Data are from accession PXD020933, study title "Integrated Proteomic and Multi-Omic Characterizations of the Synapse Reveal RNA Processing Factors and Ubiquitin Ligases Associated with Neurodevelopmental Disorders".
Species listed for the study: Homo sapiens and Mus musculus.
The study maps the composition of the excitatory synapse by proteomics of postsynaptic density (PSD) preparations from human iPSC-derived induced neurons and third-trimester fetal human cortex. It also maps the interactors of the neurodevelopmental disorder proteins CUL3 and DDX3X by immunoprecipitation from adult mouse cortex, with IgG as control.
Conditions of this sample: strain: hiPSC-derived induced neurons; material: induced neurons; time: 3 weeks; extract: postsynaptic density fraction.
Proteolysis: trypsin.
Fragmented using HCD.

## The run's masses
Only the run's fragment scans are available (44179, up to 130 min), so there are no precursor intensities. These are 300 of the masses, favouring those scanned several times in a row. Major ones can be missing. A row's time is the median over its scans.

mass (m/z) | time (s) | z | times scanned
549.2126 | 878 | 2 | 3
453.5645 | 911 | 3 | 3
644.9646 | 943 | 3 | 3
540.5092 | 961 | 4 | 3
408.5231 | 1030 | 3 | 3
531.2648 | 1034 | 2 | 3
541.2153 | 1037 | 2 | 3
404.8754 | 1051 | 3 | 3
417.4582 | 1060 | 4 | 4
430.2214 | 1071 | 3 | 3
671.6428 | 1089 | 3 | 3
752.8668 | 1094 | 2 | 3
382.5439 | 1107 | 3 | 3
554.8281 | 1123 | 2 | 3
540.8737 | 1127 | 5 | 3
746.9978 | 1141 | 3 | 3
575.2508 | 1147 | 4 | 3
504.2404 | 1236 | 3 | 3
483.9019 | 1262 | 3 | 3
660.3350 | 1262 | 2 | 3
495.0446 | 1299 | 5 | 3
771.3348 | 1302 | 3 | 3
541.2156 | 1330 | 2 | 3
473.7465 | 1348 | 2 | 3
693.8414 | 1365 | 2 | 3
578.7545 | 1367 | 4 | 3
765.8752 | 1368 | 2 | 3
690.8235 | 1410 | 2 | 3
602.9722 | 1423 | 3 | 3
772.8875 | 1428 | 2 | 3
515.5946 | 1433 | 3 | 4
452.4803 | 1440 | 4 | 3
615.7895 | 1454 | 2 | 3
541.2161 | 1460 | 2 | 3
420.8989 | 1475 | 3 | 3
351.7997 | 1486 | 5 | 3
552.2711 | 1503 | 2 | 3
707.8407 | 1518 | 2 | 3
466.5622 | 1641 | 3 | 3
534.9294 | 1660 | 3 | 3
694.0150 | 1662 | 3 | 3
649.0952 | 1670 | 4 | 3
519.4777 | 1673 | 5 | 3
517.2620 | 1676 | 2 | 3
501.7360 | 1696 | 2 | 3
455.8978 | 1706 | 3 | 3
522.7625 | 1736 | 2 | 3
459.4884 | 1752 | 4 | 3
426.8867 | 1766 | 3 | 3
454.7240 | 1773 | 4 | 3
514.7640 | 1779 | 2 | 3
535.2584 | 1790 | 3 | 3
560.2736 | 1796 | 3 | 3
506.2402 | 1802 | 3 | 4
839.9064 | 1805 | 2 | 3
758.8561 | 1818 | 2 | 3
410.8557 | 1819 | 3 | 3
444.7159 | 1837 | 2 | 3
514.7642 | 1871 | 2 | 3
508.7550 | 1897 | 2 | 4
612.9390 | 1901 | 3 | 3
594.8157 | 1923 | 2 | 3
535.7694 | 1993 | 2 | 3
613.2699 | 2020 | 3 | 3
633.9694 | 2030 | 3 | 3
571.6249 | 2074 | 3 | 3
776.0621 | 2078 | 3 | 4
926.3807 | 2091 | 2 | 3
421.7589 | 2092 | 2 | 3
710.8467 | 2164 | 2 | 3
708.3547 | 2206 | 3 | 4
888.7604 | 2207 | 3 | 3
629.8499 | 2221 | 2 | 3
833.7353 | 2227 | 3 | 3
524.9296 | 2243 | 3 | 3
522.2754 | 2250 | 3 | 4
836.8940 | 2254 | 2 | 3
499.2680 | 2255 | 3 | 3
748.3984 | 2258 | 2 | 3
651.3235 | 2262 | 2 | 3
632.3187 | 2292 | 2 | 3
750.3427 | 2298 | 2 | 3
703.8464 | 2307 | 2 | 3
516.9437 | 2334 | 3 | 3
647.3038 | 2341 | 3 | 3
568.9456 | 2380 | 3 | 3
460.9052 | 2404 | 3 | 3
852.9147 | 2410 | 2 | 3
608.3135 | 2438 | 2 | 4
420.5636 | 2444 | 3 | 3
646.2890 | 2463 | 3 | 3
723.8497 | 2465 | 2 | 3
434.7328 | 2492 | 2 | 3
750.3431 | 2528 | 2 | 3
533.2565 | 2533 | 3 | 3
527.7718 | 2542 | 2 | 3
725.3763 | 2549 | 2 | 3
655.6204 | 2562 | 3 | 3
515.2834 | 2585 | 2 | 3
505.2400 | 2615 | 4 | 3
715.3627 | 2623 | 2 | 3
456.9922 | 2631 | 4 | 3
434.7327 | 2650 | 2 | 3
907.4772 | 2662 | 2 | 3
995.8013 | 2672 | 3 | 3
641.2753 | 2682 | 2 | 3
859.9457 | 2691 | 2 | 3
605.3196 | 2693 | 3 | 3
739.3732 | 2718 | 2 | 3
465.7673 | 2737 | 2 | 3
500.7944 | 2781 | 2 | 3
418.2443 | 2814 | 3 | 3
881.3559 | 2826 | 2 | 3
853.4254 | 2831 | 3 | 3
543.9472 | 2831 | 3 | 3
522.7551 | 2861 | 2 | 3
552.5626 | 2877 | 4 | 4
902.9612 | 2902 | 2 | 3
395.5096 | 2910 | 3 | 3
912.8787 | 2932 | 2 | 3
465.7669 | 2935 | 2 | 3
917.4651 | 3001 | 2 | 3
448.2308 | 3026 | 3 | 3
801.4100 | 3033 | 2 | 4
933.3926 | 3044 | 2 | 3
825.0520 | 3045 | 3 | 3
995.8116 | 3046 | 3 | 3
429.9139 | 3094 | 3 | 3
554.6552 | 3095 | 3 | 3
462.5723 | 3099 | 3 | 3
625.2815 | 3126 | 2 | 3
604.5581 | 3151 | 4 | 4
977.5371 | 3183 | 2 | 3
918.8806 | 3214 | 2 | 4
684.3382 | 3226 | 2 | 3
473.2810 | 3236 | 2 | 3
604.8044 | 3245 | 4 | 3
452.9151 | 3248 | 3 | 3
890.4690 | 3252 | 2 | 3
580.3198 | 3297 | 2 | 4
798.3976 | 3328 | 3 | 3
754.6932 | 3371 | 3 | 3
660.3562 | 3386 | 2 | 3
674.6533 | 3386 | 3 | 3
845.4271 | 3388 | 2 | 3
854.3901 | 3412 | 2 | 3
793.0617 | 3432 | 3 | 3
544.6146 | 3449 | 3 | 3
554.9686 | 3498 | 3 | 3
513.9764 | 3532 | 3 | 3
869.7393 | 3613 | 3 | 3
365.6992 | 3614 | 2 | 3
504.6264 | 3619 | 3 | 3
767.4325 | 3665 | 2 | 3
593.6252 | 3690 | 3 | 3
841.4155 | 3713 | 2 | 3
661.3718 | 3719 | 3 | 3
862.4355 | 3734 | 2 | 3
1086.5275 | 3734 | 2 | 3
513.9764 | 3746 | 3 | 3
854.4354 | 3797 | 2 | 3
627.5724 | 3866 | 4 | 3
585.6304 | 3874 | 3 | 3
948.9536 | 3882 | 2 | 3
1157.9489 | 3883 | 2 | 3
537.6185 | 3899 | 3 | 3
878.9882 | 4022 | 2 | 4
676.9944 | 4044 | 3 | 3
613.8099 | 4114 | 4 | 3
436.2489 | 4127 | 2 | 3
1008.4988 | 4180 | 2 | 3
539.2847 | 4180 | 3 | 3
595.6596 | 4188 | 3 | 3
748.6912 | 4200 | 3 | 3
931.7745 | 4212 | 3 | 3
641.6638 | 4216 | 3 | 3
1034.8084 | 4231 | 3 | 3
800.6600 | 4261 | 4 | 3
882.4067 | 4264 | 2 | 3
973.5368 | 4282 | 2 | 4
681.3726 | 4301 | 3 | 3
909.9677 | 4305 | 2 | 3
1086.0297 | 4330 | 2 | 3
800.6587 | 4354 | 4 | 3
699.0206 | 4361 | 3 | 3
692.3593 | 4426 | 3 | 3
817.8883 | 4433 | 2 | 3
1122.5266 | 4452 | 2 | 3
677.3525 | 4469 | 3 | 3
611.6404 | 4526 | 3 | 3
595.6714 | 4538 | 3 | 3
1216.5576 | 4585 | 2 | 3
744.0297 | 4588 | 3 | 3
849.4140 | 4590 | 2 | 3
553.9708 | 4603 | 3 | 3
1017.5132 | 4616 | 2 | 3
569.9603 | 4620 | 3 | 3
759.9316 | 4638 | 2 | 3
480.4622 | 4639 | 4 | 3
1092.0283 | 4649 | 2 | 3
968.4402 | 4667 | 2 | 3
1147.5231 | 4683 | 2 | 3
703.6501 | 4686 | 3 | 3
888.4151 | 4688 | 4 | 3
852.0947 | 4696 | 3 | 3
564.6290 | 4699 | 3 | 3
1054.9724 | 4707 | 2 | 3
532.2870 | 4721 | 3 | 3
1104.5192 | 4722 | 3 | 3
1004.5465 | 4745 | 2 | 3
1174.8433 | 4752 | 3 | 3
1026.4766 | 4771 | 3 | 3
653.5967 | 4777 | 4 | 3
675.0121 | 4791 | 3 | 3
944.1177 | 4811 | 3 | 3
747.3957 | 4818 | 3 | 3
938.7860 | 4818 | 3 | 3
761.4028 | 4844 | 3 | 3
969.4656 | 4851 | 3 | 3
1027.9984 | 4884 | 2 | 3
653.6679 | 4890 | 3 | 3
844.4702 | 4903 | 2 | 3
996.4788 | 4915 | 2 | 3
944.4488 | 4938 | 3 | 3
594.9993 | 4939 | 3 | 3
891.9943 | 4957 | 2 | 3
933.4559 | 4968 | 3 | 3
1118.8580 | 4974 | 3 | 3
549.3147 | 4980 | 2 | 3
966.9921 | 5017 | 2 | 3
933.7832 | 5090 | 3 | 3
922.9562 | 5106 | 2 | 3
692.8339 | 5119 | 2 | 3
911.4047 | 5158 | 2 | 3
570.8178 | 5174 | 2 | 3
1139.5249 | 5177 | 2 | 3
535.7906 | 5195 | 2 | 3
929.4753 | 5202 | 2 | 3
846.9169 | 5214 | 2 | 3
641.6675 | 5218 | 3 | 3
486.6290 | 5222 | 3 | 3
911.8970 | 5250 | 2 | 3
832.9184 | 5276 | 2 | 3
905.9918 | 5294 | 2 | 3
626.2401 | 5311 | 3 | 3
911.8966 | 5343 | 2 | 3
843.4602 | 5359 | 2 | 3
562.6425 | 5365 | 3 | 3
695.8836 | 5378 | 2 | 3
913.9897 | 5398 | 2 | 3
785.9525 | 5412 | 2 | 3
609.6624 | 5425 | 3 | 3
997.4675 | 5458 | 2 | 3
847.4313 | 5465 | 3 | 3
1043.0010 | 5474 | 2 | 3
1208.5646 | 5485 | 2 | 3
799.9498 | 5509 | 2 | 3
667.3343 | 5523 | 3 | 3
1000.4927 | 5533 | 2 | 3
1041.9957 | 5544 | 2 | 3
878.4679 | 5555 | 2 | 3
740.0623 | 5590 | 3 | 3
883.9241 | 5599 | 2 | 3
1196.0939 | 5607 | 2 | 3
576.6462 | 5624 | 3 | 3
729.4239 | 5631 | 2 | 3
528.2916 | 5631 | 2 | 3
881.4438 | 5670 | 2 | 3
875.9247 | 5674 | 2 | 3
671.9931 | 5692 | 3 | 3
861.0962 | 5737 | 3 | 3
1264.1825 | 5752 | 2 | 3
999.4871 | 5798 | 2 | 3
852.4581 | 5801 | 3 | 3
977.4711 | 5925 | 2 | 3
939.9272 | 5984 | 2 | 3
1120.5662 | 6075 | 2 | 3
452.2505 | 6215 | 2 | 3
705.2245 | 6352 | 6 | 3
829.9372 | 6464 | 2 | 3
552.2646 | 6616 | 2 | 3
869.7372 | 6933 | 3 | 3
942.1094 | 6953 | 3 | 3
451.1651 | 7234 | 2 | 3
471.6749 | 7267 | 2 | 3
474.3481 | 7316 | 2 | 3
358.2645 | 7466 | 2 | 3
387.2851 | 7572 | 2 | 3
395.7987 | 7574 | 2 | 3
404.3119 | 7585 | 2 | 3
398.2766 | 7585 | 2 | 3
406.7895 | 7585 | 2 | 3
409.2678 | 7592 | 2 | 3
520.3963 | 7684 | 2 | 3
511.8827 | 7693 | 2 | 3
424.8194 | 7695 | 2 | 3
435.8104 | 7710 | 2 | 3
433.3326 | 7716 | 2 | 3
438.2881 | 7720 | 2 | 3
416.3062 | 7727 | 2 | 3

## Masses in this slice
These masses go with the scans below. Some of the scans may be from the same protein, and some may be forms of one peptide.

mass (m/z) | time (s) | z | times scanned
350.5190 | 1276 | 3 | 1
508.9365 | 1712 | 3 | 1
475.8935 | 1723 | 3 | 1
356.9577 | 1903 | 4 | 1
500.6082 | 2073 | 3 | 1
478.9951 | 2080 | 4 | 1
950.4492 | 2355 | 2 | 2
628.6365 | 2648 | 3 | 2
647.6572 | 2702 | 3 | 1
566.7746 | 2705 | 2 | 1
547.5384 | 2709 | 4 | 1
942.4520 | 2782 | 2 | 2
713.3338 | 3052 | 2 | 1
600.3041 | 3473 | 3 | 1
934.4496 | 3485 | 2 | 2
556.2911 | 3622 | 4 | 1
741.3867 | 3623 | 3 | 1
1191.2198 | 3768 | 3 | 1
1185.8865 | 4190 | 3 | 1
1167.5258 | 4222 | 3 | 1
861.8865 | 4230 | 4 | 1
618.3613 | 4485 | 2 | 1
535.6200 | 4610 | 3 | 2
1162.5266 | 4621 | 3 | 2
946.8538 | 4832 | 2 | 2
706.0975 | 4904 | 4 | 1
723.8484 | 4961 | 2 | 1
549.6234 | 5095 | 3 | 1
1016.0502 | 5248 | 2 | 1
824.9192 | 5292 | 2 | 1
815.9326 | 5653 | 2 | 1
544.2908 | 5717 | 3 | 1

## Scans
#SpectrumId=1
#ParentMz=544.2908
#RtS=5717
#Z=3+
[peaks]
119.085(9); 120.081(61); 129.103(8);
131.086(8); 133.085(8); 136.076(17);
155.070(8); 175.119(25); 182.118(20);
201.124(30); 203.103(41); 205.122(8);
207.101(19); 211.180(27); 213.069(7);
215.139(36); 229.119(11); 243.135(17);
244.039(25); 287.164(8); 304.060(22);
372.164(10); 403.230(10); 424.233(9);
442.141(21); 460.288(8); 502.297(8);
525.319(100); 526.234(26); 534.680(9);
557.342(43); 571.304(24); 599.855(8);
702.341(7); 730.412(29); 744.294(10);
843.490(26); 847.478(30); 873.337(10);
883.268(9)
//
Hits:
1. [Delta:H(2)C(2)]-LHFFMPGFAPLTAR, 0.40
From: Tubulin beta-3 chain (TUBB3, Q13509) (or a close relative), if the peptide is right
What each peak is: imm(F) (120.081), y(1)+ (175.119), b(3)+ (424.233), y(4)+ (460.288), y(5)+ (557.342), b(4)+ (571.304), b(5)+ (702.341)

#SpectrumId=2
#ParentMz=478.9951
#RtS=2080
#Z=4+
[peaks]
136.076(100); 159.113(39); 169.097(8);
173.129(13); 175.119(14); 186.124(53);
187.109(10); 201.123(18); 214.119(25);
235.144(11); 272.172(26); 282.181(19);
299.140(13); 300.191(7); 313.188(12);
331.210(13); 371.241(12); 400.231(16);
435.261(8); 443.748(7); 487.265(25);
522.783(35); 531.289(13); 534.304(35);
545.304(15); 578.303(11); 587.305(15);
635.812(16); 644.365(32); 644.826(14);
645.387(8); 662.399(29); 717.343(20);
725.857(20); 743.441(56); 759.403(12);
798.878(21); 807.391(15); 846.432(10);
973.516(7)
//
Hits:
1. ISVYYNEASSHKYVPR, 0.99
From: Tubulin beta-3 chain (TUBB3, Q13509)
What each peak is: imm(Y) (136.076), int SV-CO (159.113), int SV-H2O (169.097), a(2)+ (173.129), y(1)+ (175.119), y(3)++ (186.124), int SV (187.109), b(2)+ (201.123), y(2)+ (272.172), b(3)-H2O+ (282.181), b(3)+ (300.191), y(3)+ (371.241), y(6)++ (400.231), y(7)++ (443.748), y(8)++ (487.265), y(9)++ (522.783), y(4)+ (534.304), y(10)-H2O++ (578.303), y(10)++ (587.305), y(11)-NH3++ (635.812), y(5)+ (662.399), y(12)-NH3++ (717.343), y(12)++ (725.857), y(13)-NH3++ (798.878), y(13)++ (807.391), y(8)+ (973.516)
Apparently also in the isolation window: NVVVVDGVR, 2+, precursor 478.78. Ions: b(2)+ (214.119), b(3)+ (313.188), y(3)+ (331.210), y(5)+ (545.304), y(7)+ (743.441)

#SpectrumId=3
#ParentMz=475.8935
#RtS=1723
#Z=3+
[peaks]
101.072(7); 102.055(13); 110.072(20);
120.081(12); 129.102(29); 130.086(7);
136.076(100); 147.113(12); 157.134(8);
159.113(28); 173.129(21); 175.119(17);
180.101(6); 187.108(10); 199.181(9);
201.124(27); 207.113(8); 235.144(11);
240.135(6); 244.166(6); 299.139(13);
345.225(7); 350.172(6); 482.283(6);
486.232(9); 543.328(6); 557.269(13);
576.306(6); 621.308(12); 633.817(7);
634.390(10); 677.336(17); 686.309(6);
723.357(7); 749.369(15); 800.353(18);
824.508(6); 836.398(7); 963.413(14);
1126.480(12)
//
Hits:
1. ISVYYNEASS[Formyl]HK, 0.45
2. ISVYYNEAS[Formyl]SHK, 0.45
Same sequence; the site is what is uncertain.
From: Tubulin beta-3 chain (TUBB3, Q13509)
What each peak is, taking the likeliest candidate: imm(E) (102.055), imm(H) (110.072), y(1)-H2O+ (129.102), y(1)-NH3+ (130.086), imm(Y) (136.076), y(1)+ (147.113), int SV-CO (159.113), a(2)+ (173.129), int SV (187.108), b(2)+ (201.124), int SVY (350.172), y(4)+ (486.232), y(5)+ (557.269), y(6)+ (686.309), y(7)+ (800.353), y(8)+ (963.413), y(9)+ (1126.480)

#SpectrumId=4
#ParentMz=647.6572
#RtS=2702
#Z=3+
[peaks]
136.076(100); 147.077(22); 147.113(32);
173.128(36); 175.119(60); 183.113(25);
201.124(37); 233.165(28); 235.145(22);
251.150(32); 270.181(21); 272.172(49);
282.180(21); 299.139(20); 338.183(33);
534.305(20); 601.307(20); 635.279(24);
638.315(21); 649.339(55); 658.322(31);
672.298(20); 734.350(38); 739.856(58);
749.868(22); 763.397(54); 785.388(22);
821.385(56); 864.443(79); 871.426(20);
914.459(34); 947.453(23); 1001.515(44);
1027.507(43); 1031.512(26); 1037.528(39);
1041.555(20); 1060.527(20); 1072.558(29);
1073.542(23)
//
Hits:
1. ISVYYNEASS[Formyl]HKYVPR, 0.40
2. ISVYYNEAS[Formyl]SHKYVPR, 0.40
3. ISVYYNEASSHK[Formyl]YVPR, 0.05
Same sequence; the site is what is uncertain.
From: Tubulin beta-3 chain (TUBB3, Q13509)
What each peak is, taking the likeliest candidate: imm(Y) (136.076), a(2)+ (173.128), y(1)+ (175.119), b(2)-H2O+ (183.113), b(2)+ (201.124), y(2)+ (272.172), b(3)-H2O+ (282.180), y(4)+ (534.305), y(10)++ (601.307), y(11)++ (658.322), y(12)++ (739.856), y(13)++ (821.385), y(8)+ (1001.515), y(9)+ (1072.558)

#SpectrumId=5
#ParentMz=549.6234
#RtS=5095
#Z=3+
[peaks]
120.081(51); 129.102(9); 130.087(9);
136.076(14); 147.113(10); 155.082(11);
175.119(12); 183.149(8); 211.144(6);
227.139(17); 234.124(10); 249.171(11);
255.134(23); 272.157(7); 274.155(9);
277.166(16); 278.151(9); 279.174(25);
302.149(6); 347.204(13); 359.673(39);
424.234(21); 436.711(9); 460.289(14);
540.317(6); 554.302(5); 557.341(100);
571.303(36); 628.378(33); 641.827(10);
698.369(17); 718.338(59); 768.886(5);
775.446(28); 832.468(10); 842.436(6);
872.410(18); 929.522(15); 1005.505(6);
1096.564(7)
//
Hits:
1. [Delta:H(2)C(2)]-LHFFM[Oxidation]PGFAPLTAR, 0.90
From: Tubulin beta-3 chain (TUBB3, Q13509) (or a close relative)
What each peak is: imm(F) (120.081), int PG (155.082), y(1)+ (175.119), int PL-CO (183.149), int PL (211.144), a(2)+ (249.171), b(2)+ (277.166), y(5)++ (279.174), int PGF (302.149), y(3)+ (347.204), b(5)++ (359.673), b(3)+ (424.234), b(7)++ (436.711), y(4)+ (460.289), y(5)-NH3+ (540.317), y(5)+ (557.341), b(4)+ (571.303), y(6)+ (628.378), b(11)-H2O++ (641.827), b(5)+ (718.338), y(7)+ (775.446), y(8)+ (832.468), b(7)+ (872.410), y(9)+ (929.522)

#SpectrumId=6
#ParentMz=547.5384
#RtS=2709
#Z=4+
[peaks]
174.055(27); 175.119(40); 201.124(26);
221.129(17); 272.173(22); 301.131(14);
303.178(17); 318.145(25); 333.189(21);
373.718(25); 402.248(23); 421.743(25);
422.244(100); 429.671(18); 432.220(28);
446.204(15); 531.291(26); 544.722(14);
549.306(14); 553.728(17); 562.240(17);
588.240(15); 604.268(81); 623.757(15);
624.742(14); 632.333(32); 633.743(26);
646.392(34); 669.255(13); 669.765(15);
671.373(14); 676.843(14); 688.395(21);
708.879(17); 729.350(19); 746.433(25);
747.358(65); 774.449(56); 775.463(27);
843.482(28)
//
Hits:
1. AKESLKELSLAGNELGDEGAR, 0.90
From: Ribonuclease inhibitor (RNH1, P13489)
What each peak is: y(1)+ (175.119), y(3)+ (303.178), y(4)+ (432.220), y(6)+ (604.268), b(13)++ (671.373)
Apparently also in the isolation window: HYC[Carbamidomethyl]YPHFTC[Carbamidomethyl]AVDTENIR, 4+, precursor 546.49. Ions: b(2)+ (301.131), y(3)+ (402.248), y(4)+ (531.291), y(5)+ (632.333), y(6)+ (747.358)

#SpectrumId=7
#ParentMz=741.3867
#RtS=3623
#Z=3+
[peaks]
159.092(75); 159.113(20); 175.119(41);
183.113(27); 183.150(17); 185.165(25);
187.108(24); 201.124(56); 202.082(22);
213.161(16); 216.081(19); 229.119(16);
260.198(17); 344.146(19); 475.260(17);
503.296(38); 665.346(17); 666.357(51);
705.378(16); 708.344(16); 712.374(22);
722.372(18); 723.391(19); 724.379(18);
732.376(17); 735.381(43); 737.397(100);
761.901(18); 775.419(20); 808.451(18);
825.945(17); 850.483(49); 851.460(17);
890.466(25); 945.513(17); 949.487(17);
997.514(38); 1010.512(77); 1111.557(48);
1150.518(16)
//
Hits:
1. EVDVEKVTTFEHQYVSAIK, 0.99
From: Guanine nucleotide-binding protein subunit alpha-11 (GNA11, P29992)
What each peak is: a(2)+ (201.124), b(2)+ (229.119), y(2)+ (260.198), b(3)+ (344.146), y(17)+++ (665.346), y(12)++ (712.374), p-H2O+++ (735.381), y(13)++ (761.901), y(7)+ (808.451), y(14)++ (825.945), y(15)++ (890.466), y(8)+ (945.513), y(17)++ (997.514)

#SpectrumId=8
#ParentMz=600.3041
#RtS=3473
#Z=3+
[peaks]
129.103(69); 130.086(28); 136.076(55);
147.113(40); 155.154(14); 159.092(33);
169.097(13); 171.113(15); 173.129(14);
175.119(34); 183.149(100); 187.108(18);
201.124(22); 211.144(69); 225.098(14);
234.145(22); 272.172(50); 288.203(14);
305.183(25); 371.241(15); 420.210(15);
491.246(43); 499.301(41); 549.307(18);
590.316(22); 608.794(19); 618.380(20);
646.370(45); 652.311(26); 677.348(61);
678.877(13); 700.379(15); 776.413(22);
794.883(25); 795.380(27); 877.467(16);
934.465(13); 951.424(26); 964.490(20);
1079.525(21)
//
Hits:
1. [Delta:H(2)C(2)]-LAWVSHDSTVSVADASK, 0.85
From: Actin-related protein 2/3 complex subunit 1A (ARPC1A, Q92747)
What each peak is: y(1)-H2O+ (129.103), y(1)-NH3+ (130.086), y(1)+ (147.113), imm(W) (159.092), int VS-H2O (169.097), int VA (171.113), int TV-CO (173.129), a(2)+ (183.149), int VS (187.108), int TV (201.124), b(2)+ (211.144), int SH (225.098), y(2)+ (234.145), y(3)+ (305.183), y(4)+ (420.210), y(5)+ (491.246), y(6)+ (590.316), y(12)++ (608.794), y(13)++ (652.311), y(7)+ (677.348), y(8)+ (776.413), y(15)++ (794.883), y(15)++ isotope (795.380), y(9)+ (877.467), y(10)+ (964.490), y(11)+ (1079.525)

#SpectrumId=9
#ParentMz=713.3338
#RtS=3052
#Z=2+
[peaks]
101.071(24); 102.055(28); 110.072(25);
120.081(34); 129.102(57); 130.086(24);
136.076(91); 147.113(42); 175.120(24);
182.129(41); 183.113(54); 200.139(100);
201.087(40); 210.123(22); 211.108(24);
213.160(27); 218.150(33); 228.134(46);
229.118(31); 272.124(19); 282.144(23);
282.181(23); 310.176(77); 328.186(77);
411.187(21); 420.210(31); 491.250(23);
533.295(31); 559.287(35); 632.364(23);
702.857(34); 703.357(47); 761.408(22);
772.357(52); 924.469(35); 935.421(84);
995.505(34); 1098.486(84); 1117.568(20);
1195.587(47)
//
Hits:
1. [Formyl]-ISVYYNEASSHK, 0.30
2. IS[Formyl]VYYNEASSHK, 0.10
Same sequence; the site is what is uncertain.
From: Tubulin beta-3 chain (TUBB3, Q13509), if the peptide is right
What each peak is, taking the likeliest candidate: imm(E) (102.055), imm(H) (110.072), y(1)-H2O+ (129.102), y(1)-NH3+ (130.086), imm(Y) (136.076), y(1)+ (147.113), b(2)-H2O+ (211.108), b(2)+ (229.118), b(3)-H2O+ (310.176), b(3)+ (328.186), b(4)+ (491.250), y(7)+ (772.357), y(8)+ (935.421), y(9)+ (1098.486)

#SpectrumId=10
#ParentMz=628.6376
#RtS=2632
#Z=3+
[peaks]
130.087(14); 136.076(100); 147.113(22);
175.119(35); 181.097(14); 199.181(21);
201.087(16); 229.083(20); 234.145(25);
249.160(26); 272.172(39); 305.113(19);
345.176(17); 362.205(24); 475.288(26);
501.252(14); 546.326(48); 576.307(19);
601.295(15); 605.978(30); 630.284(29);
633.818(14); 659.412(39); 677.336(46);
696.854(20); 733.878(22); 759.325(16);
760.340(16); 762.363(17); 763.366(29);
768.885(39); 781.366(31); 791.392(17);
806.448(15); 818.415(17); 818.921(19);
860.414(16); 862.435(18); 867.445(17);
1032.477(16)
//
Hits:
1. MSMKEVDEQM[Oxidation]LAIQSK, 0.80
2. MSM[Oxidation]KEVDEQMLAIQSK, 0.05
Same sequence; the site is what is uncertain.
From: Tubulin beta-3 chain (TUBB3, Q13509) (or a close relative)
What each peak is, taking the likeliest candidate: y(1)-NH3+ (130.087), y(1)+ (147.113), y(2)+ (234.145), y(3)-NH3+ (345.176), y(3)+ (362.205), y(4)+ (475.288), y(5)+ (546.326), y(6)+ (659.412), y(7)+ (806.448)

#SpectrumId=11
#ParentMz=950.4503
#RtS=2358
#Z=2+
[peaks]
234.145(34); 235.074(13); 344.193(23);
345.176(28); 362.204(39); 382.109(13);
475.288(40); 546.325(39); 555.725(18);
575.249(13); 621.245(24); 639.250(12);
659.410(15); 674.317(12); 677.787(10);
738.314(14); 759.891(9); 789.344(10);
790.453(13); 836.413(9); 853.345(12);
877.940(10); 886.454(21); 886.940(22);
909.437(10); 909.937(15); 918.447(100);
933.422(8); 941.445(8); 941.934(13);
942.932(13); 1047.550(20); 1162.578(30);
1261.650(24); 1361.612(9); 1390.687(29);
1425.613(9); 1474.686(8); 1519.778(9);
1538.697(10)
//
Hits:
1. M[Oxidation]SM[Oxidation]KEVDEQMLAIQSK, 0.99
From: Tubulin beta-3 chain (TUBB3, Q13509) (or a close relative)
What each peak is: y(2)+ (234.145), b(2)+ (235.074), y(3)-H2O+ (344.193), y(3)-NH3+ (345.176), y(3)+ (362.204), b(3)+ (382.109), y(4)+ (475.288), y(5)+ (546.325), b(9)++ (555.725), b(5)-CH4SO+ (575.249), b(10)++ (621.245), b(5)+ (639.250), y(6)+ (659.410), b(6)-CH4SO+ (674.317), b(11)++ (677.787), b(6)+ (738.314), y(13)++ (759.891), b(7)-CH4SO+ (789.344), y(7)+ (790.453), b(7)+ (853.345), p-CH4SO++ (918.447), p-H2O++ (941.445), p-NH3++ (941.934), y(9)+ (1047.550), y(10)+ (1162.578), y(11)+ (1261.650), b(12)-CH4SO+ (1361.612), y(12)+ (1390.687), b(12)+ (1425.613), b(13)-CH4SO+ (1474.686), b(13)+ (1538.697)

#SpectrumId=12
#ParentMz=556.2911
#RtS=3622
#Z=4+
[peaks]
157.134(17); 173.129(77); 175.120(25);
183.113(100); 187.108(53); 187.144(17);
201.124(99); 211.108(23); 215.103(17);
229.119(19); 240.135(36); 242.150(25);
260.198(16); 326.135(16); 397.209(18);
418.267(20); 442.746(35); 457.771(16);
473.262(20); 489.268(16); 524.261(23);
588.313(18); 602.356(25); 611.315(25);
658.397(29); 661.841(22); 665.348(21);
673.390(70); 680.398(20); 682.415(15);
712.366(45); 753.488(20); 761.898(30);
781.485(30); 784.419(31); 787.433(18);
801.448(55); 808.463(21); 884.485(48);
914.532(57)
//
Same neutral mass as scan 7, in a different charge state and at about the same time. Recurring here: scan 7's b(2)+, y(2)+, y(7)+, y(12)++, y(13)++ and y(17)+++.
Hits:
1. EVDVEKVTTFEHQYVSAIK, 0.99
From: Guanine nucleotide-binding protein subunit alpha-11 (GNA11, P29992)
What each peak is: a(2)+ (201.124), b(2)-H2O+ (211.108), b(2)+ (229.119), y(2)+ (260.198), b(3)-H2O+ (326.135), y(4)+ (418.267), y(8)++ (473.262), y(10)++ (611.315), y(11)++ (661.841), y(17)+++ (665.348), y(6)+ (680.398), y(12)++ (712.366), y(13)++ (761.898), y(7)+ (808.463)

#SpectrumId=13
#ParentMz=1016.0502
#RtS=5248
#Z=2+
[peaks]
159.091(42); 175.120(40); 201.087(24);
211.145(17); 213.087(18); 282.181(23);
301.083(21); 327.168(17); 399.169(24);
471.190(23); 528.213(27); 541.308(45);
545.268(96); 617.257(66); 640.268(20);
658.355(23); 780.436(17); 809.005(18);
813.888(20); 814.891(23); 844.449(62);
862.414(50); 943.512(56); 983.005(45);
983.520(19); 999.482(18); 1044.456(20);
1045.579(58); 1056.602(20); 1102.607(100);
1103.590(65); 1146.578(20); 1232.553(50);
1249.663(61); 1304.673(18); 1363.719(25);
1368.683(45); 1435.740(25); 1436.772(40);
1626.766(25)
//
Hits:
1. AELPLAWFGPPAPAAPPTAR picked at isotope +1, 0.90
From: Transmembrane protein 132E (TMEM132E, Q6IEE7)
What each peak is: imm(W) (159.091), y(1)+ (175.120), b(2)+ (201.087), int PLA (282.181), y(5)+ (541.308), y(8)+ (780.436), y(11)+ (1045.579), y(12)+ (1102.607), y(13)+ (1249.663), y(14)+ (1435.740)

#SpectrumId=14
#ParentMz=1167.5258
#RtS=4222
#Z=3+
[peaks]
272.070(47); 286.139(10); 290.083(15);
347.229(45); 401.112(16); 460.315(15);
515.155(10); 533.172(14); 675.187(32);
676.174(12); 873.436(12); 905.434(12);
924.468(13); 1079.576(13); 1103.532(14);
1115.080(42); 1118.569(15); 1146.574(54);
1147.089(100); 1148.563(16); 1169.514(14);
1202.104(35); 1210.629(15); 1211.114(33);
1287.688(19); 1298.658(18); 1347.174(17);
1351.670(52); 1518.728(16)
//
Hits:
1. EC[Carbamidomethyl]ENC[Carbamidomethyl]DC[Carbamidomethyl]LQGFQLTH[Carbamidomethyl]SLGGGTGSGM[Oxidation]GTLLISK, 0.35
From: Tubulin beta-3 chain (TUBB3, Q13509), if the peptide is right
What each peak is: b(2)-H2O+ (272.070), b(2)+ (290.083), y(3)+ (347.229), b(3)-H2O+ (401.112), y(4)+ (460.315), b(4)-H2O+ (515.155), b(4)+ (533.172), b(5)-H2O+ (675.187), b(5)-NH3+ (676.174), y(18)++ (873.436), y(11)+ (1079.576), y(23)++ (1146.574), y(24)-NH3++ (1202.104), y(24)++ (1210.629), y(15)-CH4SO+ (1287.688), y(26)++ (1347.174), y(15)+ (1351.670)

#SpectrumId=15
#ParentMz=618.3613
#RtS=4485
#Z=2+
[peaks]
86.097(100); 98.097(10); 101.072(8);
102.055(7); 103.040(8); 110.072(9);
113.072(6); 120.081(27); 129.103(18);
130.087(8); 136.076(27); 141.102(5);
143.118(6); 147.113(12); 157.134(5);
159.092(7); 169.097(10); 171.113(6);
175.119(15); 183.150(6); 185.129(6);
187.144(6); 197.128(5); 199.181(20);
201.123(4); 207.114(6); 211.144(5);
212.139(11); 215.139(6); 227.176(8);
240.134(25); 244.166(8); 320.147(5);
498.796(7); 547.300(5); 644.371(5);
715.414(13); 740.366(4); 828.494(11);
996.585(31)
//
Hits:
1. [Delta:H(2)C(2)]-VNPALAELNLR, 0.80
From: Ribonuclease inhibitor (RNH1, P13489), if the peptide is right
What each peak is: imm(L/I) (86.097), a(1)+ (98.097), imm(E) (102.055), int PA-CO (141.102), int AL-CO (157.134), int PA (169.097), y(1)+ (175.119), int AL (185.129), a(2)+ (212.139), b(2)+ (240.134), y(9)++ (498.796), y(10)-NH3++ (547.300), y(5)+ (644.371), y(6)+ (715.414), y(7)+ (828.494), y(9)+ (996.585)

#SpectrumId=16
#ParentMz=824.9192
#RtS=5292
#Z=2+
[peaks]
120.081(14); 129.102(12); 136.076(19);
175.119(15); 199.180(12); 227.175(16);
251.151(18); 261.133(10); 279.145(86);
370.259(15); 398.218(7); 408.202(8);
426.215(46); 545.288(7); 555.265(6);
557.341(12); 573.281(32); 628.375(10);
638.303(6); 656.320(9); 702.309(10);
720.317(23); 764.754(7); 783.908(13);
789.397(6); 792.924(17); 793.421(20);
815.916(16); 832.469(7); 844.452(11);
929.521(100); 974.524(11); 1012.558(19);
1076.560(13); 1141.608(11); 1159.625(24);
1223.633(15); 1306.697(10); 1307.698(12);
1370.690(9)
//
Relative to scan 5, the neutral mass is about 1.98 Da heavier. The peaks in common include scan 5's y(1)+, y(5)+, y(6)+, y(8)+ and y(9)+. Moved by the same mass: that scan's b(2)+ to 279.145, b(3)+ to 426.215, b(4)+ to 573.281, b(5)+ to 720.317.
Hits:
1. [Formyl]-LHFFM[Oxidation]PGFAPLTAR, 0.90
From: Tubulin beta-3 chain (TUBB3, Q13509) (or a close relative)
What each peak is: imm(F) (120.081), y(1)+ (175.119), a(2)+ (251.151), b(2)-H2O+ (261.133), b(2)+ (279.145), a(3)+ (398.218), b(3)-H2O+ (408.202), b(3)+ (426.215), a(4)+ (545.288), y(5)+ (557.341), b(4)+ (573.281), y(6)+ (628.375), b(5)-CH4SO+ (656.320), b(5)-H2O+ (702.309), b(5)+ (720.317), p-CH4SO++ (792.924), p-CH4SO++ isotope (793.421), p-H2O++ (815.916), y(8)+ (832.469), y(9)+ (929.521), y(10)-CH4SO+ (1012.558), y(10)+ (1076.560), y(11)-CH4SO+ (1159.625), y(11)+ (1223.633), y(12)-CH4SO+ (1306.697), y(12)-CH4SO+ isotope (1307.698), y(12)+ (1370.690)

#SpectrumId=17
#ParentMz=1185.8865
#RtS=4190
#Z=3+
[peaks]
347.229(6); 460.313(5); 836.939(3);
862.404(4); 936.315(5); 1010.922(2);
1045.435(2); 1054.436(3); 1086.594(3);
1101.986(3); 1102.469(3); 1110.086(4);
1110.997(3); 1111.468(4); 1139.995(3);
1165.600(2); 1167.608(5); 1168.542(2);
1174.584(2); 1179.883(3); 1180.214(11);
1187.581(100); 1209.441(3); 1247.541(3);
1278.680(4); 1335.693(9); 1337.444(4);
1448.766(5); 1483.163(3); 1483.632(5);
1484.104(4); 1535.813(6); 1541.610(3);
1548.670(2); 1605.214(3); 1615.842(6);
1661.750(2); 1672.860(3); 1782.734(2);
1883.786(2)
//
Hits:
1. KEC[Carbamidomethyl]ENC[Carbamidomethyl]DC[Carbamidomethyl]LQGFQLTHSLGGGTGSGMGTLLISK, 0.90
From: Tubulin beta-3 chain (TUBB3, Q13509)
What each peak is: y(3)+ (347.229), y(4)+ (460.313), y(18)++ (836.939), b(7)+ (936.315), b(16)++ (1010.922), b(17)-H2O++ (1045.435), b(17)++ (1054.436), b(18)-H2O++ (1101.986), b(18)-NH3++ (1102.469), y(23)++ (1110.086), b(18)++ (1110.997), y(24)-NH3++ (1165.600), p-H2O+++ (1179.883), p-NH3+++ (1180.214), b(9)+ (1209.441), y(14)+ (1278.680), y(15)+ (1335.693), y(16)+ (1448.766), b(28)-NH3++ (1483.632), y(17)+ (1535.813), b(12)+ (1541.610), b(29)++ (1548.670), b(30)++ (1605.214), b(31)++ (1661.750), y(18)+ (1672.860), b(14)+ (1782.734), b(15)+ (1883.786)

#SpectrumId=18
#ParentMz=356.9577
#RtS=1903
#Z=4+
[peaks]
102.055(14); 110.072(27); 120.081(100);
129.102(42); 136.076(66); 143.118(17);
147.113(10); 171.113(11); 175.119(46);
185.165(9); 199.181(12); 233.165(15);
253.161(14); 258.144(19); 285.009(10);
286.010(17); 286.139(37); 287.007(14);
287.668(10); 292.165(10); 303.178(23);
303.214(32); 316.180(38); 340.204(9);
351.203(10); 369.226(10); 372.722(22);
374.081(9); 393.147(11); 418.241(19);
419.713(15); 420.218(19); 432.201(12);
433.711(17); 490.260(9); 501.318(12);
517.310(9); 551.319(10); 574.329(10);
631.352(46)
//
Hits:
1. YKQIFLGGVDKR picked at isotope +1, 0.90
What each peak is: imm(F) (120.081), imm(Y) (136.076), int LG-CO (143.118), int LG (171.113), y(1)+ (175.119), y(5)++ (287.668), b(2)+ (292.165), y(2)+ (303.214), y(6)++ (316.180), y(7)++ (372.722), y(3)+ (418.241), y(4)+ (517.310), y(5)+ (574.329), y(6)+ (631.352)

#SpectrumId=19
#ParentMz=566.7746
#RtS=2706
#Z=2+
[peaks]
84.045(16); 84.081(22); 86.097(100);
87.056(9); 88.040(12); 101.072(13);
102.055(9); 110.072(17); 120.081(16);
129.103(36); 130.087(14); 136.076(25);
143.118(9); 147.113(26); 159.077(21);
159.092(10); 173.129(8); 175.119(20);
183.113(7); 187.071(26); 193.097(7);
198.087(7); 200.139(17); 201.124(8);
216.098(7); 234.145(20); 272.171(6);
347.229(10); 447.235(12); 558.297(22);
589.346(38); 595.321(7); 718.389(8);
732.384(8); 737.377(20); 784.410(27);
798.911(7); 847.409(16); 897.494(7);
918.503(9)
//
Hits:
1. DAVDWVHYK, 0.99
From: Cytosolic purine 5'-nucleotidase (NT5C2, P49902)
What each peak is: imm(K-NH3) (84.081), a(1)+ (88.040), imm(H) (110.072), y(1)-H2O+ (129.103), y(1)-NH3+ (130.087), imm(Y) (136.076), y(1)+ (147.113), a(2)+ (159.077), imm(W) (159.092), b(2)+ (187.071), y(3)+ (447.235), y(5)+ (732.384), y(6)+ (847.409)

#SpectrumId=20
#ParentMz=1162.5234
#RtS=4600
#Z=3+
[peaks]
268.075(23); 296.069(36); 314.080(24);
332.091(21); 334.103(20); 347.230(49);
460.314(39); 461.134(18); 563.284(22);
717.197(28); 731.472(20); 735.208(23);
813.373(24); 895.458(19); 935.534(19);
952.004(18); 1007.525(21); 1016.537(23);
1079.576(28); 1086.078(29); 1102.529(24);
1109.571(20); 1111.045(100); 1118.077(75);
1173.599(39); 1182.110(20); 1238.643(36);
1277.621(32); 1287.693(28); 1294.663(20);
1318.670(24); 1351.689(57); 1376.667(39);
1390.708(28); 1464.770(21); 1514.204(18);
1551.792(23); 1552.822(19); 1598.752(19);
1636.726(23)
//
Hits:
1. [Acetyl]-EC[Carbamidomethyl]ENC[Carbamidomethyl]DC[Carbamidomethyl]LQGFQLTHSLGGGTGSGM[Oxidation]GTLLISK, 0.90
From: Tubulin beta-3 chain (TUBB3, Q13509)
What each peak is: b(2)-H2O+ (314.080), b(2)+ (332.091), y(3)+ (347.230), y(4)+ (460.314), b(3)+ (461.134), b(5)-H2O+ (717.197), y(7)+ (731.472), b(5)+ (735.208), y(19)++ (895.458), y(9)+ (935.534), y(20)++ (952.004), y(21)-NH3++ (1007.525), y(11)+ (1079.576), y(23)-CH4SO++ (1086.078), y(23)-NH3++ (1109.571), y(23)++ (1118.077), y(24)-NH3++ (1173.599), y(24)++ (1182.110), y(25)++ (1238.643), y(15)-CH4SO+ (1287.693), y(14)+ (1294.663), y(26)++ (1318.670), y(15)+ (1351.689), y(16)+ (1464.770), y(17)+ (1551.792)

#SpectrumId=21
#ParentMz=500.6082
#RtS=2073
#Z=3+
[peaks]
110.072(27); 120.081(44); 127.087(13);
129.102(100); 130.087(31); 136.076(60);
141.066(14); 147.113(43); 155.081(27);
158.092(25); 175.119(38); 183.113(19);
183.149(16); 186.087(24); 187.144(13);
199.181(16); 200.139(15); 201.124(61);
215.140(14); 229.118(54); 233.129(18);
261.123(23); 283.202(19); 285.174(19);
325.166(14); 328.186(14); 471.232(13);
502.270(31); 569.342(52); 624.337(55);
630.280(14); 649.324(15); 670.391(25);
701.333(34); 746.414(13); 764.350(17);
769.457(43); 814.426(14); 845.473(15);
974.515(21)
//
Hits:
1. NANLIEVNEEVKK, 0.90
From: Vacuolar fusion protein CCZ1 homolog (CCZ1, P86791)
What each peak is: y(1)-H2O+ (129.102), y(1)-NH3+ (130.087), y(1)+ (147.113), a(2)+ (158.092), b(2)+ (186.087), y(7)+ (845.473), y(8)+ (974.515)

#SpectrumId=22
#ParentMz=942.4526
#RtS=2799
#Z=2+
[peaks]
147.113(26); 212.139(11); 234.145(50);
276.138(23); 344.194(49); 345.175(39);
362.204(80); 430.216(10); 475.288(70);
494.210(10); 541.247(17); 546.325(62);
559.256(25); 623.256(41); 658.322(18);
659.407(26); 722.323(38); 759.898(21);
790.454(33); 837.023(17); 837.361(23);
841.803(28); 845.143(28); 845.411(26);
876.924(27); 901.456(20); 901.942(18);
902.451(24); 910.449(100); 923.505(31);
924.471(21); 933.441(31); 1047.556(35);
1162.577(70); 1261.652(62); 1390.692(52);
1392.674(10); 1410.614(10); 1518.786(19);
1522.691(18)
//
Compared with scan 11, the neutral mass is about 16.00 Da lighter. Recurring here: that scan's y(5)+, y(6)+, y(7)+, y(9)+, y(10)+, y(11)+, y(12)+ and y(13)++. Moved by the same mass: that scan's b(5)+ to 623.256, b(6)+ to 722.323, b(7)+ to 837.361, b(13)+ to 1522.691.
Hits:
1. MSM[Oxidation]KEVDEQMLAIQSK, 0.90
2. M[Oxidation]SMKEVDEQMLAIQSK, 0.10
Same sequence; the site is what is uncertain.
From: Tubulin beta-3 chain (TUBB3, Q13509) (or a close relative)
What each peak is, taking the likeliest candidate: y(1)+ (147.113), y(2)+ (234.145), int M[Oxidation]K (276.138), y(3)-H2O+ (344.194), y(3)-NH3+ (345.175), y(3)+ (362.204), b(4)-CH4SO+ (430.216), y(4)+ (475.288), b(4)+ (494.210), y(5)+ (546.325), b(5)-CH4SO+ (559.256), b(5)+ (623.256), b(6)-CH4SO+ (658.322), y(6)+ (659.407), b(6)+ (722.323), y(13)++ (759.898), y(7)+ (790.454), b(7)+ (837.361), y(15)++ (876.924), p-CH4SO++ (910.449), p-H2O++ (933.441), y(9)+ (1047.556), y(10)+ (1162.577), y(11)+ (1261.652), y(12)+ (1390.692), y(13)+ (1518.786), b(13)+ (1522.691)

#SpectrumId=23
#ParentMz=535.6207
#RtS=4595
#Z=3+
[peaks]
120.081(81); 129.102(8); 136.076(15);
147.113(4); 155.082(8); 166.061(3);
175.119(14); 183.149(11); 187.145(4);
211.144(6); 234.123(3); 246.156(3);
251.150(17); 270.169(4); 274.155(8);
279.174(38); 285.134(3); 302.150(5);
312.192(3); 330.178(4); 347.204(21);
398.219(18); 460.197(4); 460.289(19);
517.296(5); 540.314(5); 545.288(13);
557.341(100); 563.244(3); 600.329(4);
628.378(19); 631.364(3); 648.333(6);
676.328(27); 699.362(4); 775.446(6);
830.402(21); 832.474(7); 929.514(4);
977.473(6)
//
Compared with scan 5, this peptide measures about 42.01 Da lighter. The peaks in common include scan 5's y(3)+, y(4)+, y(5)+, y(5)++, y(6)+, y(7)+, y(8)+ and y(9)+. Moved by the same mass: that scan's b(5)+ to 676.328, b(7)+ to 830.402.
Hits:
1. LHFFMPGFAPLTAR, 0.99
From: Tubulin beta-3 chain (TUBB3, Q13509) (or a close relative)
What each peak is: imm(F) (120.081), int PG (155.082), y(1)+ (175.119), int PL-CO (183.149), int PL (211.144), y(2)+ (246.156), b(2)+ (251.150), y(5)-H2O++ (270.169), y(5)++ (279.174), int HF (285.134), int PGF (302.150), int PLT (312.192), y(3)-NH3+ (330.178), y(3)+ (347.204), b(3)+ (398.219), y(4)+ (460.289), a(4)+ (517.296), y(5)-NH3+ (540.314), b(4)+ (545.288), y(5)+ (557.341), int HFFM (563.244), y(6)+ (628.378), a(5)+ (648.333), b(5)+ (676.328), y(7)+ (775.446), b(7)+ (830.402), y(8)+ (832.474), y(9)+ (929.514), b(8)+ (977.473)

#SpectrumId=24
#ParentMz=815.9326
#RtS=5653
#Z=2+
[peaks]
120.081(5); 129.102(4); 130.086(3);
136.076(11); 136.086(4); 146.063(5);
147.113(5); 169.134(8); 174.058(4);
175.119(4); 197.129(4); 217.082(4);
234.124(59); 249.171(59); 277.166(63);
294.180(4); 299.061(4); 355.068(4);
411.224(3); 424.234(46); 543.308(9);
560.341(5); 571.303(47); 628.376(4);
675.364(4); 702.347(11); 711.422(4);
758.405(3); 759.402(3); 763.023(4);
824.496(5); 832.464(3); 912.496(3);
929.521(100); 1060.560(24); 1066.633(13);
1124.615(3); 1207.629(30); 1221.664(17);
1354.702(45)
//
Relative to scan 5, this peptide measures about 16.00 Da lighter. The peaks in common include scan 5's b(2)+, b(3)+, b(4)+, y(1)+, y(6)+, y(8)+ and y(9)+. Moved by the same mass: scan 5's b(5)+ to 702.347.
Hits:
1. [Delta:H(2)C(2)]-LHFFMPGFAPLTAR, 0.85
From: Tubulin beta-3 chain (TUBB3, Q13509) (or a close relative)
What each peak is: imm(F) (120.081), y(1)+ (175.119), a(2)+ (249.171), b(2)+ (277.166), b(3)+ (424.234), a(4)+ (543.308), b(4)+ (571.303), y(6)+ (628.376), b(5)+ (702.347), y(8)+ (832.464), y(9)-NH3+ (912.496), y(9)+ (929.521), y(10)+ (1060.560), y(11)+ (1207.629), y(12)+ (1354.702)

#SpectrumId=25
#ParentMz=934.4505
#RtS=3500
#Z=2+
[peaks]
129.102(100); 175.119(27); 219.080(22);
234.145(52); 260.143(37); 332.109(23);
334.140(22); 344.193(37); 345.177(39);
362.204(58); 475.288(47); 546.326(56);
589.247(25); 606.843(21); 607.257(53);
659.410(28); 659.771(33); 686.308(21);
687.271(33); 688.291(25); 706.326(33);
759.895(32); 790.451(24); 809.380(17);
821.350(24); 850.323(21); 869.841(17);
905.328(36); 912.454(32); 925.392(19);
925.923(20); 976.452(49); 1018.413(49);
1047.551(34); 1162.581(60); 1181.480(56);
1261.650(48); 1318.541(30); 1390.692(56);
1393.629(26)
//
Against scan 22, the neutral mass is about 16.00 Da lighter. Shared peaks include scan 22's y(5)+, y(6)+, y(7)+, y(9)+, y(10)+, y(11)+, y(12)+ and y(13)++. Moved by the same mass: that scan's b(5)+ to 607.257, b(6)+ to 706.326, b(7)+ to 821.350.
Hits:
1. MSMKEVDEQMLAIQSK, 0.99
From: Tubulin beta-3 chain (TUBB3, Q13509) (or a close relative)
What each peak is: y(1)-H2O+ (129.102), b(2)+ (219.080), y(2)+ (234.145), int MK (260.143), b(3)-H2O+ (332.109), y(3)-H2O+ (344.193), y(3)-NH3+ (345.177), y(3)+ (362.204), y(4)+ (475.288), y(5)+ (546.326), b(5)-H2O+ (589.247), b(5)+ (607.257), y(6)+ (659.410), b(6)+ (706.326), y(13)++ (759.895), y(7)+ (790.451), b(7)+ (821.350), y(9)+ (1047.551), y(10)+ (1162.581), y(11)+ (1261.650), y(12)+ (1390.692), b(12)+ (1393.629)

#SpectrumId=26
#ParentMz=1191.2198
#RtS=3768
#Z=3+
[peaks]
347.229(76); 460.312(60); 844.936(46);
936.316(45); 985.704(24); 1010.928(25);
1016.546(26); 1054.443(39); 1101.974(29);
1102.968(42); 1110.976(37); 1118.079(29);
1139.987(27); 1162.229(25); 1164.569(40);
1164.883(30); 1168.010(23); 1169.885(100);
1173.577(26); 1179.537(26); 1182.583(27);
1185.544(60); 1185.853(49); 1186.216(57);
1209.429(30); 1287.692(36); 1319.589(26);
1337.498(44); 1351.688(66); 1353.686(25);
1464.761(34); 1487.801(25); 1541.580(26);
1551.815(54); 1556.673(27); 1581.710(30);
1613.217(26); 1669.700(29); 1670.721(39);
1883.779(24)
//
Compared with scan 17, the neutral mass is about 16.00 Da heavier. Shared peaks include that scan's b(9)+, b(12)+, b(15)+, b(16)++, b(17)++, b(18)++, y(3)+ and y(4)+. Moved by the same mass, divided by the ion's charge: that scan's b(29)++ to 1556.673, b(30)++ to 1613.217, y(15)+ to 1351.688, y(16)+ to 1464.761, y(17)+ to 1551.815.
Hits:
1. KEC[Carbamidomethyl]ENC[Carbamidomethyl]DC[Carbamidomethyl]LQGFQLTHSLGGGTGSGM[Oxidation]GTLLISK, 0.90
From: Tubulin beta-3 chain (TUBB3, Q13509)
What each peak is: y(3)+ (347.229), y(4)+ (460.312), y(18)++ (844.936), b(7)+ (936.316), b(16)++ (1010.928), b(17)++ (1054.443), b(18)-H2O++ (1101.974), b(18)++ (1110.976), y(23)++ (1118.079), b(20)++ (1168.010), p-CH4SO+++ (1169.885), y(24)-NH3++ (1173.577), p-NH3+++ (1185.544), b(9)+ (1209.429), y(15)-CH4SO+ (1287.692), b(10)+ (1337.498), y(15)+ (1351.688), y(16)+ (1464.761), y(17)-CH4SO+ (1487.801), b(12)+ (1541.580), y(17)+ (1551.815), b(29)++ (1556.673), b(30)++ (1613.217), b(15)+ (1883.779)

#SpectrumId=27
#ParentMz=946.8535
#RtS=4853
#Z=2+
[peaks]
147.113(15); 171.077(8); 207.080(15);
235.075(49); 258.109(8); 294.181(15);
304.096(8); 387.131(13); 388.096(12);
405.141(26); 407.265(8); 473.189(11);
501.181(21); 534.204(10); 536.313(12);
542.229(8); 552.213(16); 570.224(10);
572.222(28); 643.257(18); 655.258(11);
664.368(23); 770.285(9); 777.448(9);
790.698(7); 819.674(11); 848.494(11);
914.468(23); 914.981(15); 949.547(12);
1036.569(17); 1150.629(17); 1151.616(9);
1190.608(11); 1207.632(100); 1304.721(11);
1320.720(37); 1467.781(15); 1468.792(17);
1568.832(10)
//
Hits: unknown
Several fragments fit a peptide of similar m/z: M[Oxidation]SSTFIGNSTAIQELFK, 2+, precursor 945.47. Ions: y(1)+ (147.113), b(2)+ (235.075), y(2)+ (294.181), y(3)+ (407.265), b(5)+ (570.224), y(5)+ (664.368), y(6)+ (777.448), y(9)+ (1036.569), y(11)+ (1207.632), y(12)+ (1320.720), y(13)+ (1467.781), y(14)+ (1568.832)

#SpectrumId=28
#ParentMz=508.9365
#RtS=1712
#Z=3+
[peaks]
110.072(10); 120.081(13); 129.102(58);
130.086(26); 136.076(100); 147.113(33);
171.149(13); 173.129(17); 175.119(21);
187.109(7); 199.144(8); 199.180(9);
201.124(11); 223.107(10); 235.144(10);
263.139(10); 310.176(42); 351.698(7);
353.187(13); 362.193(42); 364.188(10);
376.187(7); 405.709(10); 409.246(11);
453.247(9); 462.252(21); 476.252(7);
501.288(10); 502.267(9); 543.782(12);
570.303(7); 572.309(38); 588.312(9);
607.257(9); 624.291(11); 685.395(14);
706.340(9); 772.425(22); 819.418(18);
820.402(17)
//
Hits:
1. SLPYLVEVFTNDK, 0.98
From: Meiosis regulator and mRNA stability factor 1 (MARF1, Q9Y4F3)
What each peak is: imm(F) (120.081), y(1)-H2O+ (129.102), y(1)-NH3+ (130.086), imm(Y) (136.076), y(1)+ (147.113), a(2)+ (173.129), b(2)+ (201.124), y(6)-H2O++ (353.187), y(6)++ (362.193), y(3)+ (376.187), y(8)++ (476.252), y(5)+ (624.291), y(6)-NH3+ (706.340)
Apparently also in the isolation window: SRKESYSIYVYK, 3+, precursor 508.27. Ions: y(2)+ (310.176), y(3)+ (409.246), y(4)+ (572.309), b(5)+ (588.312), y(5)+ (685.395), y(6)+ (772.425)

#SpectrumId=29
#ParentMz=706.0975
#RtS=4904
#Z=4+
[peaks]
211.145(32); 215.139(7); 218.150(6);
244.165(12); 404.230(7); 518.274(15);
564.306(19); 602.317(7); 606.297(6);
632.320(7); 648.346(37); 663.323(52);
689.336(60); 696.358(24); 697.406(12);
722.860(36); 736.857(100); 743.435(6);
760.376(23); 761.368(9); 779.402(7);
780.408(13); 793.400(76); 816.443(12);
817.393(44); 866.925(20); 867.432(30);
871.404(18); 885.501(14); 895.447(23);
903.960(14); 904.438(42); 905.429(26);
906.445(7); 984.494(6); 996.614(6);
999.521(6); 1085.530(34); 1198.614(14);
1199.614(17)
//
Hits:
1. [Delta:H(2)C(2)]-SGAFGHLFRPDNFIFGQSGAGNNWAK, 0.50
From: Tubulin beta-3 chain (TUBB3, Q13509), if the peptide is right
What each peak is: y(2)+ (218.150), y(3)+ (404.230), y(4)+ (518.274), b(11)++ (606.297), y(5)+ (632.320), b(12)++ (663.323), y(6)+ (689.336), b(7)+ (696.358), b(13)++ (736.857), y(7)+ (760.376), b(14)++ (793.400), y(8)+ (817.393), b(15)++ (866.925), b(15)++ isotope (867.432), b(16)++ (895.447), y(9)+ (904.438), b(9)+ (999.521)

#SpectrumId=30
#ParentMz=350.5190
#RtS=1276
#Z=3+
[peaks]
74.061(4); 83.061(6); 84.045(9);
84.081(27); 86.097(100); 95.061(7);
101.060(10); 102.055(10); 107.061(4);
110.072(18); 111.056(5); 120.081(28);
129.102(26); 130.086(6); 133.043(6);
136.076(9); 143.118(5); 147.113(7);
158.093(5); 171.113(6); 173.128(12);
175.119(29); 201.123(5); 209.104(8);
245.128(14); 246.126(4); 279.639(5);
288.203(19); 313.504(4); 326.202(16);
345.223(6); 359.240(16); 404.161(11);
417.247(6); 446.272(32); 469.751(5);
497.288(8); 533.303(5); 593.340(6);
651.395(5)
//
Hits:
1. C[Carbamidomethyl]KDISSALR, 0.99
From: Ribonuclease inhibitor (RNH1, P13489)
What each peak is: imm(K-NH3) (84.081), imm(L/I) (86.097), a(1)+ (133.043), y(1)-NH3+ (158.093), int IS-CO (173.128), y(1)+ (175.119), int IS (201.123), y(2)+ (288.203), y(3)+ (359.240), b(3)+ (404.161), y(4)+ (446.272), y(5)+ (533.303)

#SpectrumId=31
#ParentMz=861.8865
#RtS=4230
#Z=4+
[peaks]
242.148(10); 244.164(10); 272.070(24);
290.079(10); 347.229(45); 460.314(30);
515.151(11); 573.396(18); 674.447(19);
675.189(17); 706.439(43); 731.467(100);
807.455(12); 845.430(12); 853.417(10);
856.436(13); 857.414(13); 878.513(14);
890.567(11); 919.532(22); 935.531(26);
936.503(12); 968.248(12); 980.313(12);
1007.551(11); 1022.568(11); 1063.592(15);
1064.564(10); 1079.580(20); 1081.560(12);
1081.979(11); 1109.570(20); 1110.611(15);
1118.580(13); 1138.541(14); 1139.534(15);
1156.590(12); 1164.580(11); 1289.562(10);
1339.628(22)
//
Hits:
1. EC[Carbamidomethyl]ENC[Carbamidomethyl]DC[Carbamidomethyl]LQGFQ[Deamidated]LTHSLGGGTGSGM[Oxidation]GTLLISK, 0.25
2. EC[Carbamidomethyl]ENC[Carbamidomethyl]DC[Carbamidomethyl]LQGFQLTHSLGGGTGSGM[Oxidation]GTLLISK picked at isotope +1, 0.05
3. EC[Carbamidomethyl]ENC[Carbamidomethyl]DC[Carbamidomethyl]LQ[Deamidated]GFQLTHSLGGGTGSGM[Oxidation]GTLLISK, 0.05
From: Tubulin beta-3 chain (TUBB3, Q13509), if the peptide is right
What each peak is, taking the likeliest candidate: int LQ (242.148), b(2)-H2O+ (272.070), b(2)+ (290.079), y(3)+ (347.229), y(4)+ (460.314), b(4)-H2O+ (515.151), y(5)+ (573.396), y(6)+ (674.447), b(5)-H2O+ (675.189), y(7)+ (731.467), y(8)+ (878.513), y(9)+ (935.531), b(7)+ (968.248), y(10)+ (1022.568), y(11)+ (1079.580), y(22)-NH3++ (1081.560), y(23)-H2O++ (1109.570), y(23)++ (1118.580)

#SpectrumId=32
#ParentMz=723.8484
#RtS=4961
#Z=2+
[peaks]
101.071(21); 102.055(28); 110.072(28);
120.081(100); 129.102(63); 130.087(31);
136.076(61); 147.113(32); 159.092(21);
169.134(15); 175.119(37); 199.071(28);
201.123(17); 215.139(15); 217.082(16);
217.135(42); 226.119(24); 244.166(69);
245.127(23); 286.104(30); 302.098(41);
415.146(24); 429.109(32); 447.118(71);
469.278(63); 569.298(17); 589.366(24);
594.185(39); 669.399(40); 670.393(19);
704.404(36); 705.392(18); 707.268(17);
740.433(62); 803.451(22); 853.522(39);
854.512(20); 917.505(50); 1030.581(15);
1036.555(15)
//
Hits:
1. C[Pyro-carbamidomethyl]SSEFLASLPQPK, 0.70
From: Sedoheptulokinase (SHPK, Q9UHJ6), if the peptide is right
What each peak is: imm(Q) (101.071), imm(E) (102.055), imm(F) (120.081), y(1)-H2O+ (129.102), y(1)-NH3+ (130.087), y(1)+ (147.113), int SE-H2O (199.071), int SL (201.123), int SE (217.082), int PQ (226.119), y(2)+ (244.166), b(4)-H2O+ (429.109), b(4)+ (447.118), y(4)+ (469.278), b(5)+ (594.185), y(6)+ (669.399), b(6)+ (707.268), y(7)+ (740.433), y(8)+ (853.522)

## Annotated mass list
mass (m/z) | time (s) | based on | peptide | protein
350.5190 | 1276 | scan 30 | C[Carbamidomethyl]KDISSALR | RNH1
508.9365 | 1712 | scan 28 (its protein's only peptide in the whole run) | SLPYLVEVFTNDK | MARF1 (rests on one peptide)
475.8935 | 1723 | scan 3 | ISVYYNEASS[Formyl]HK (site uncertain) | TUBB3
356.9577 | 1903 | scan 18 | YKQIFLGGVDKR picked at isotope +1 | -
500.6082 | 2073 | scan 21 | NANLIEVNEEVKK | CCZ1
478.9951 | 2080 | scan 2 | ISVYYNEASSHKYVPR | TUBB3
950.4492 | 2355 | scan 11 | M[Oxidation]SM[Oxidation]KEVDEQMLAIQSK | TUBB3 (or a close relative)
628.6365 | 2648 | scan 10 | MSMKEVDEQM[Oxidation]LAIQSK (site uncertain) | TUBB3 (or a close relative)
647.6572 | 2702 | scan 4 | ISVYYNEASS[Formyl]HKYVPR (site uncertain) | TUBB3
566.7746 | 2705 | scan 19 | DAVDWVHYK | NT5C2
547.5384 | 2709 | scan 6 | AKESLKELSLAGNELGDEGAR | RNH1
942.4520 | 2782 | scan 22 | MSM[Oxidation]KEVDEQMLAIQSK (site uncertain) | TUBB3 (or a close relative)
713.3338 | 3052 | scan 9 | [Formyl]-ISVYYNEASSHK (only a guess) | TUBB3, if the peptide is right
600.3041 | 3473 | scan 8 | [Delta:H(2)C(2)]-LAWVSHDSTVSVADASK | ARPC1A
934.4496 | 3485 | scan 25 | MSMKEVDEQMLAIQSK | TUBB3 (or a close relative)
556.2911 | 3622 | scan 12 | EVDVEKVTTFEHQYVSAIK | GNA11
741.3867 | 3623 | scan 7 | EVDVEKVTTFEHQYVSAIK | GNA11
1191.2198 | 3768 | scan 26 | KEC[Carbamidomethyl]ENC[Carbamidomethyl]DC[Carbamidomethyl]LQGFQLTHSLGGGTGSGM[Oxidation]GTLLISK | TUBB3
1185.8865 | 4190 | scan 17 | KEC[Carbamidomethyl]ENC[Carbamidomethyl]DC[Carbamidomethyl]LQGFQLTHSLGGGTGSGMGTLLISK | TUBB3
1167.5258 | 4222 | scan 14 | EC[Carbamidomethyl]ENC[Carbamidomethyl]DC[Carbamidomethyl]LQGFQLTH[Carbamidomethyl]SLGGGTGSGM[Oxidation]GTLLISK (only a guess) | TUBB3, if the peptide is right
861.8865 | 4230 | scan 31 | EC[Carbamidomethyl]ENC[Carbamidomethyl]DC[Carbamidomethyl]LQGFQ[Deamidated]LTHSLGGGTGSGM[Oxidation]GTLLISK (only a guess) | TUBB3, if the peptide is right
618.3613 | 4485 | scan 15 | [Delta:H(2)C(2)]-VNPALAELNLR (uncertain) | RNH1, if the peptide is right
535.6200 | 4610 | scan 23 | LHFFMPGFAPLTAR | TUBB3 (or a close relative)
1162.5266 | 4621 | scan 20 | [Acetyl]-EC[Carbamidomethyl]ENC[Carbamidomethyl]DC[Carbamidomethyl]LQGFQLTHSLGGGTGSGM[Oxidation]GTLLISK | TUBB3
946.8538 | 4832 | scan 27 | unlabelled | -
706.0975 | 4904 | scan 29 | [Delta:H(2)C(2)]-SGAFGHLFRPDNFIFGQSGAGNNWAK (uncertain) | TUBB3, if the peptide is right
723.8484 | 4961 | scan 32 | C[Pyro-carbamidomethyl]SSEFLASLPQPK (uncertain) | SHPK, if the peptide is right
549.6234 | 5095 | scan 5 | [Delta:H(2)C(2)]-LHFFM[Oxidation]PGFAPLTAR | TUBB3 (or a close relative)
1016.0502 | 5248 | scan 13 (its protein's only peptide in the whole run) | AELPLAWFGPPAPAAPPTAR picked at isotope +1 | TMEM132E (rests on one peptide)
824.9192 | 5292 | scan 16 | [Formyl]-LHFFM[Oxidation]PGFAPLTAR | TUBB3 (or a close relative)
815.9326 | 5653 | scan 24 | [Delta:H(2)C(2)]-LHFFMPGFAPLTAR | TUBB3 (or a close relative)
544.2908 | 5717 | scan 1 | [Delta:H(2)C(2)]-LHFFMPGFAPLTAR (only a guess) | TUBB3 (or a close relative), if the peptide is right

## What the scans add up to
- Scans 2, 3, 4, 5, 10, 11, 16, 17, 20, 22, 23, 24, 25 and 26: 6 peptides of Tubulin beta-3 chain (TUBB3, Q13509). These scans cover residues 47-62, 122-154, 263-276 and 321-336 of its 450 residues. 2 of the peptides could also come from a close relative. Scans 1, 9, 14, 29 and 31 may belong here too.
- Scans 6 and 30: 2 peptides of Ribonuclease inhibitor (RNH1, P13489). These scans cover residues 45-53 and 282-302 of its 461 residues. Scan 15 may belong here too.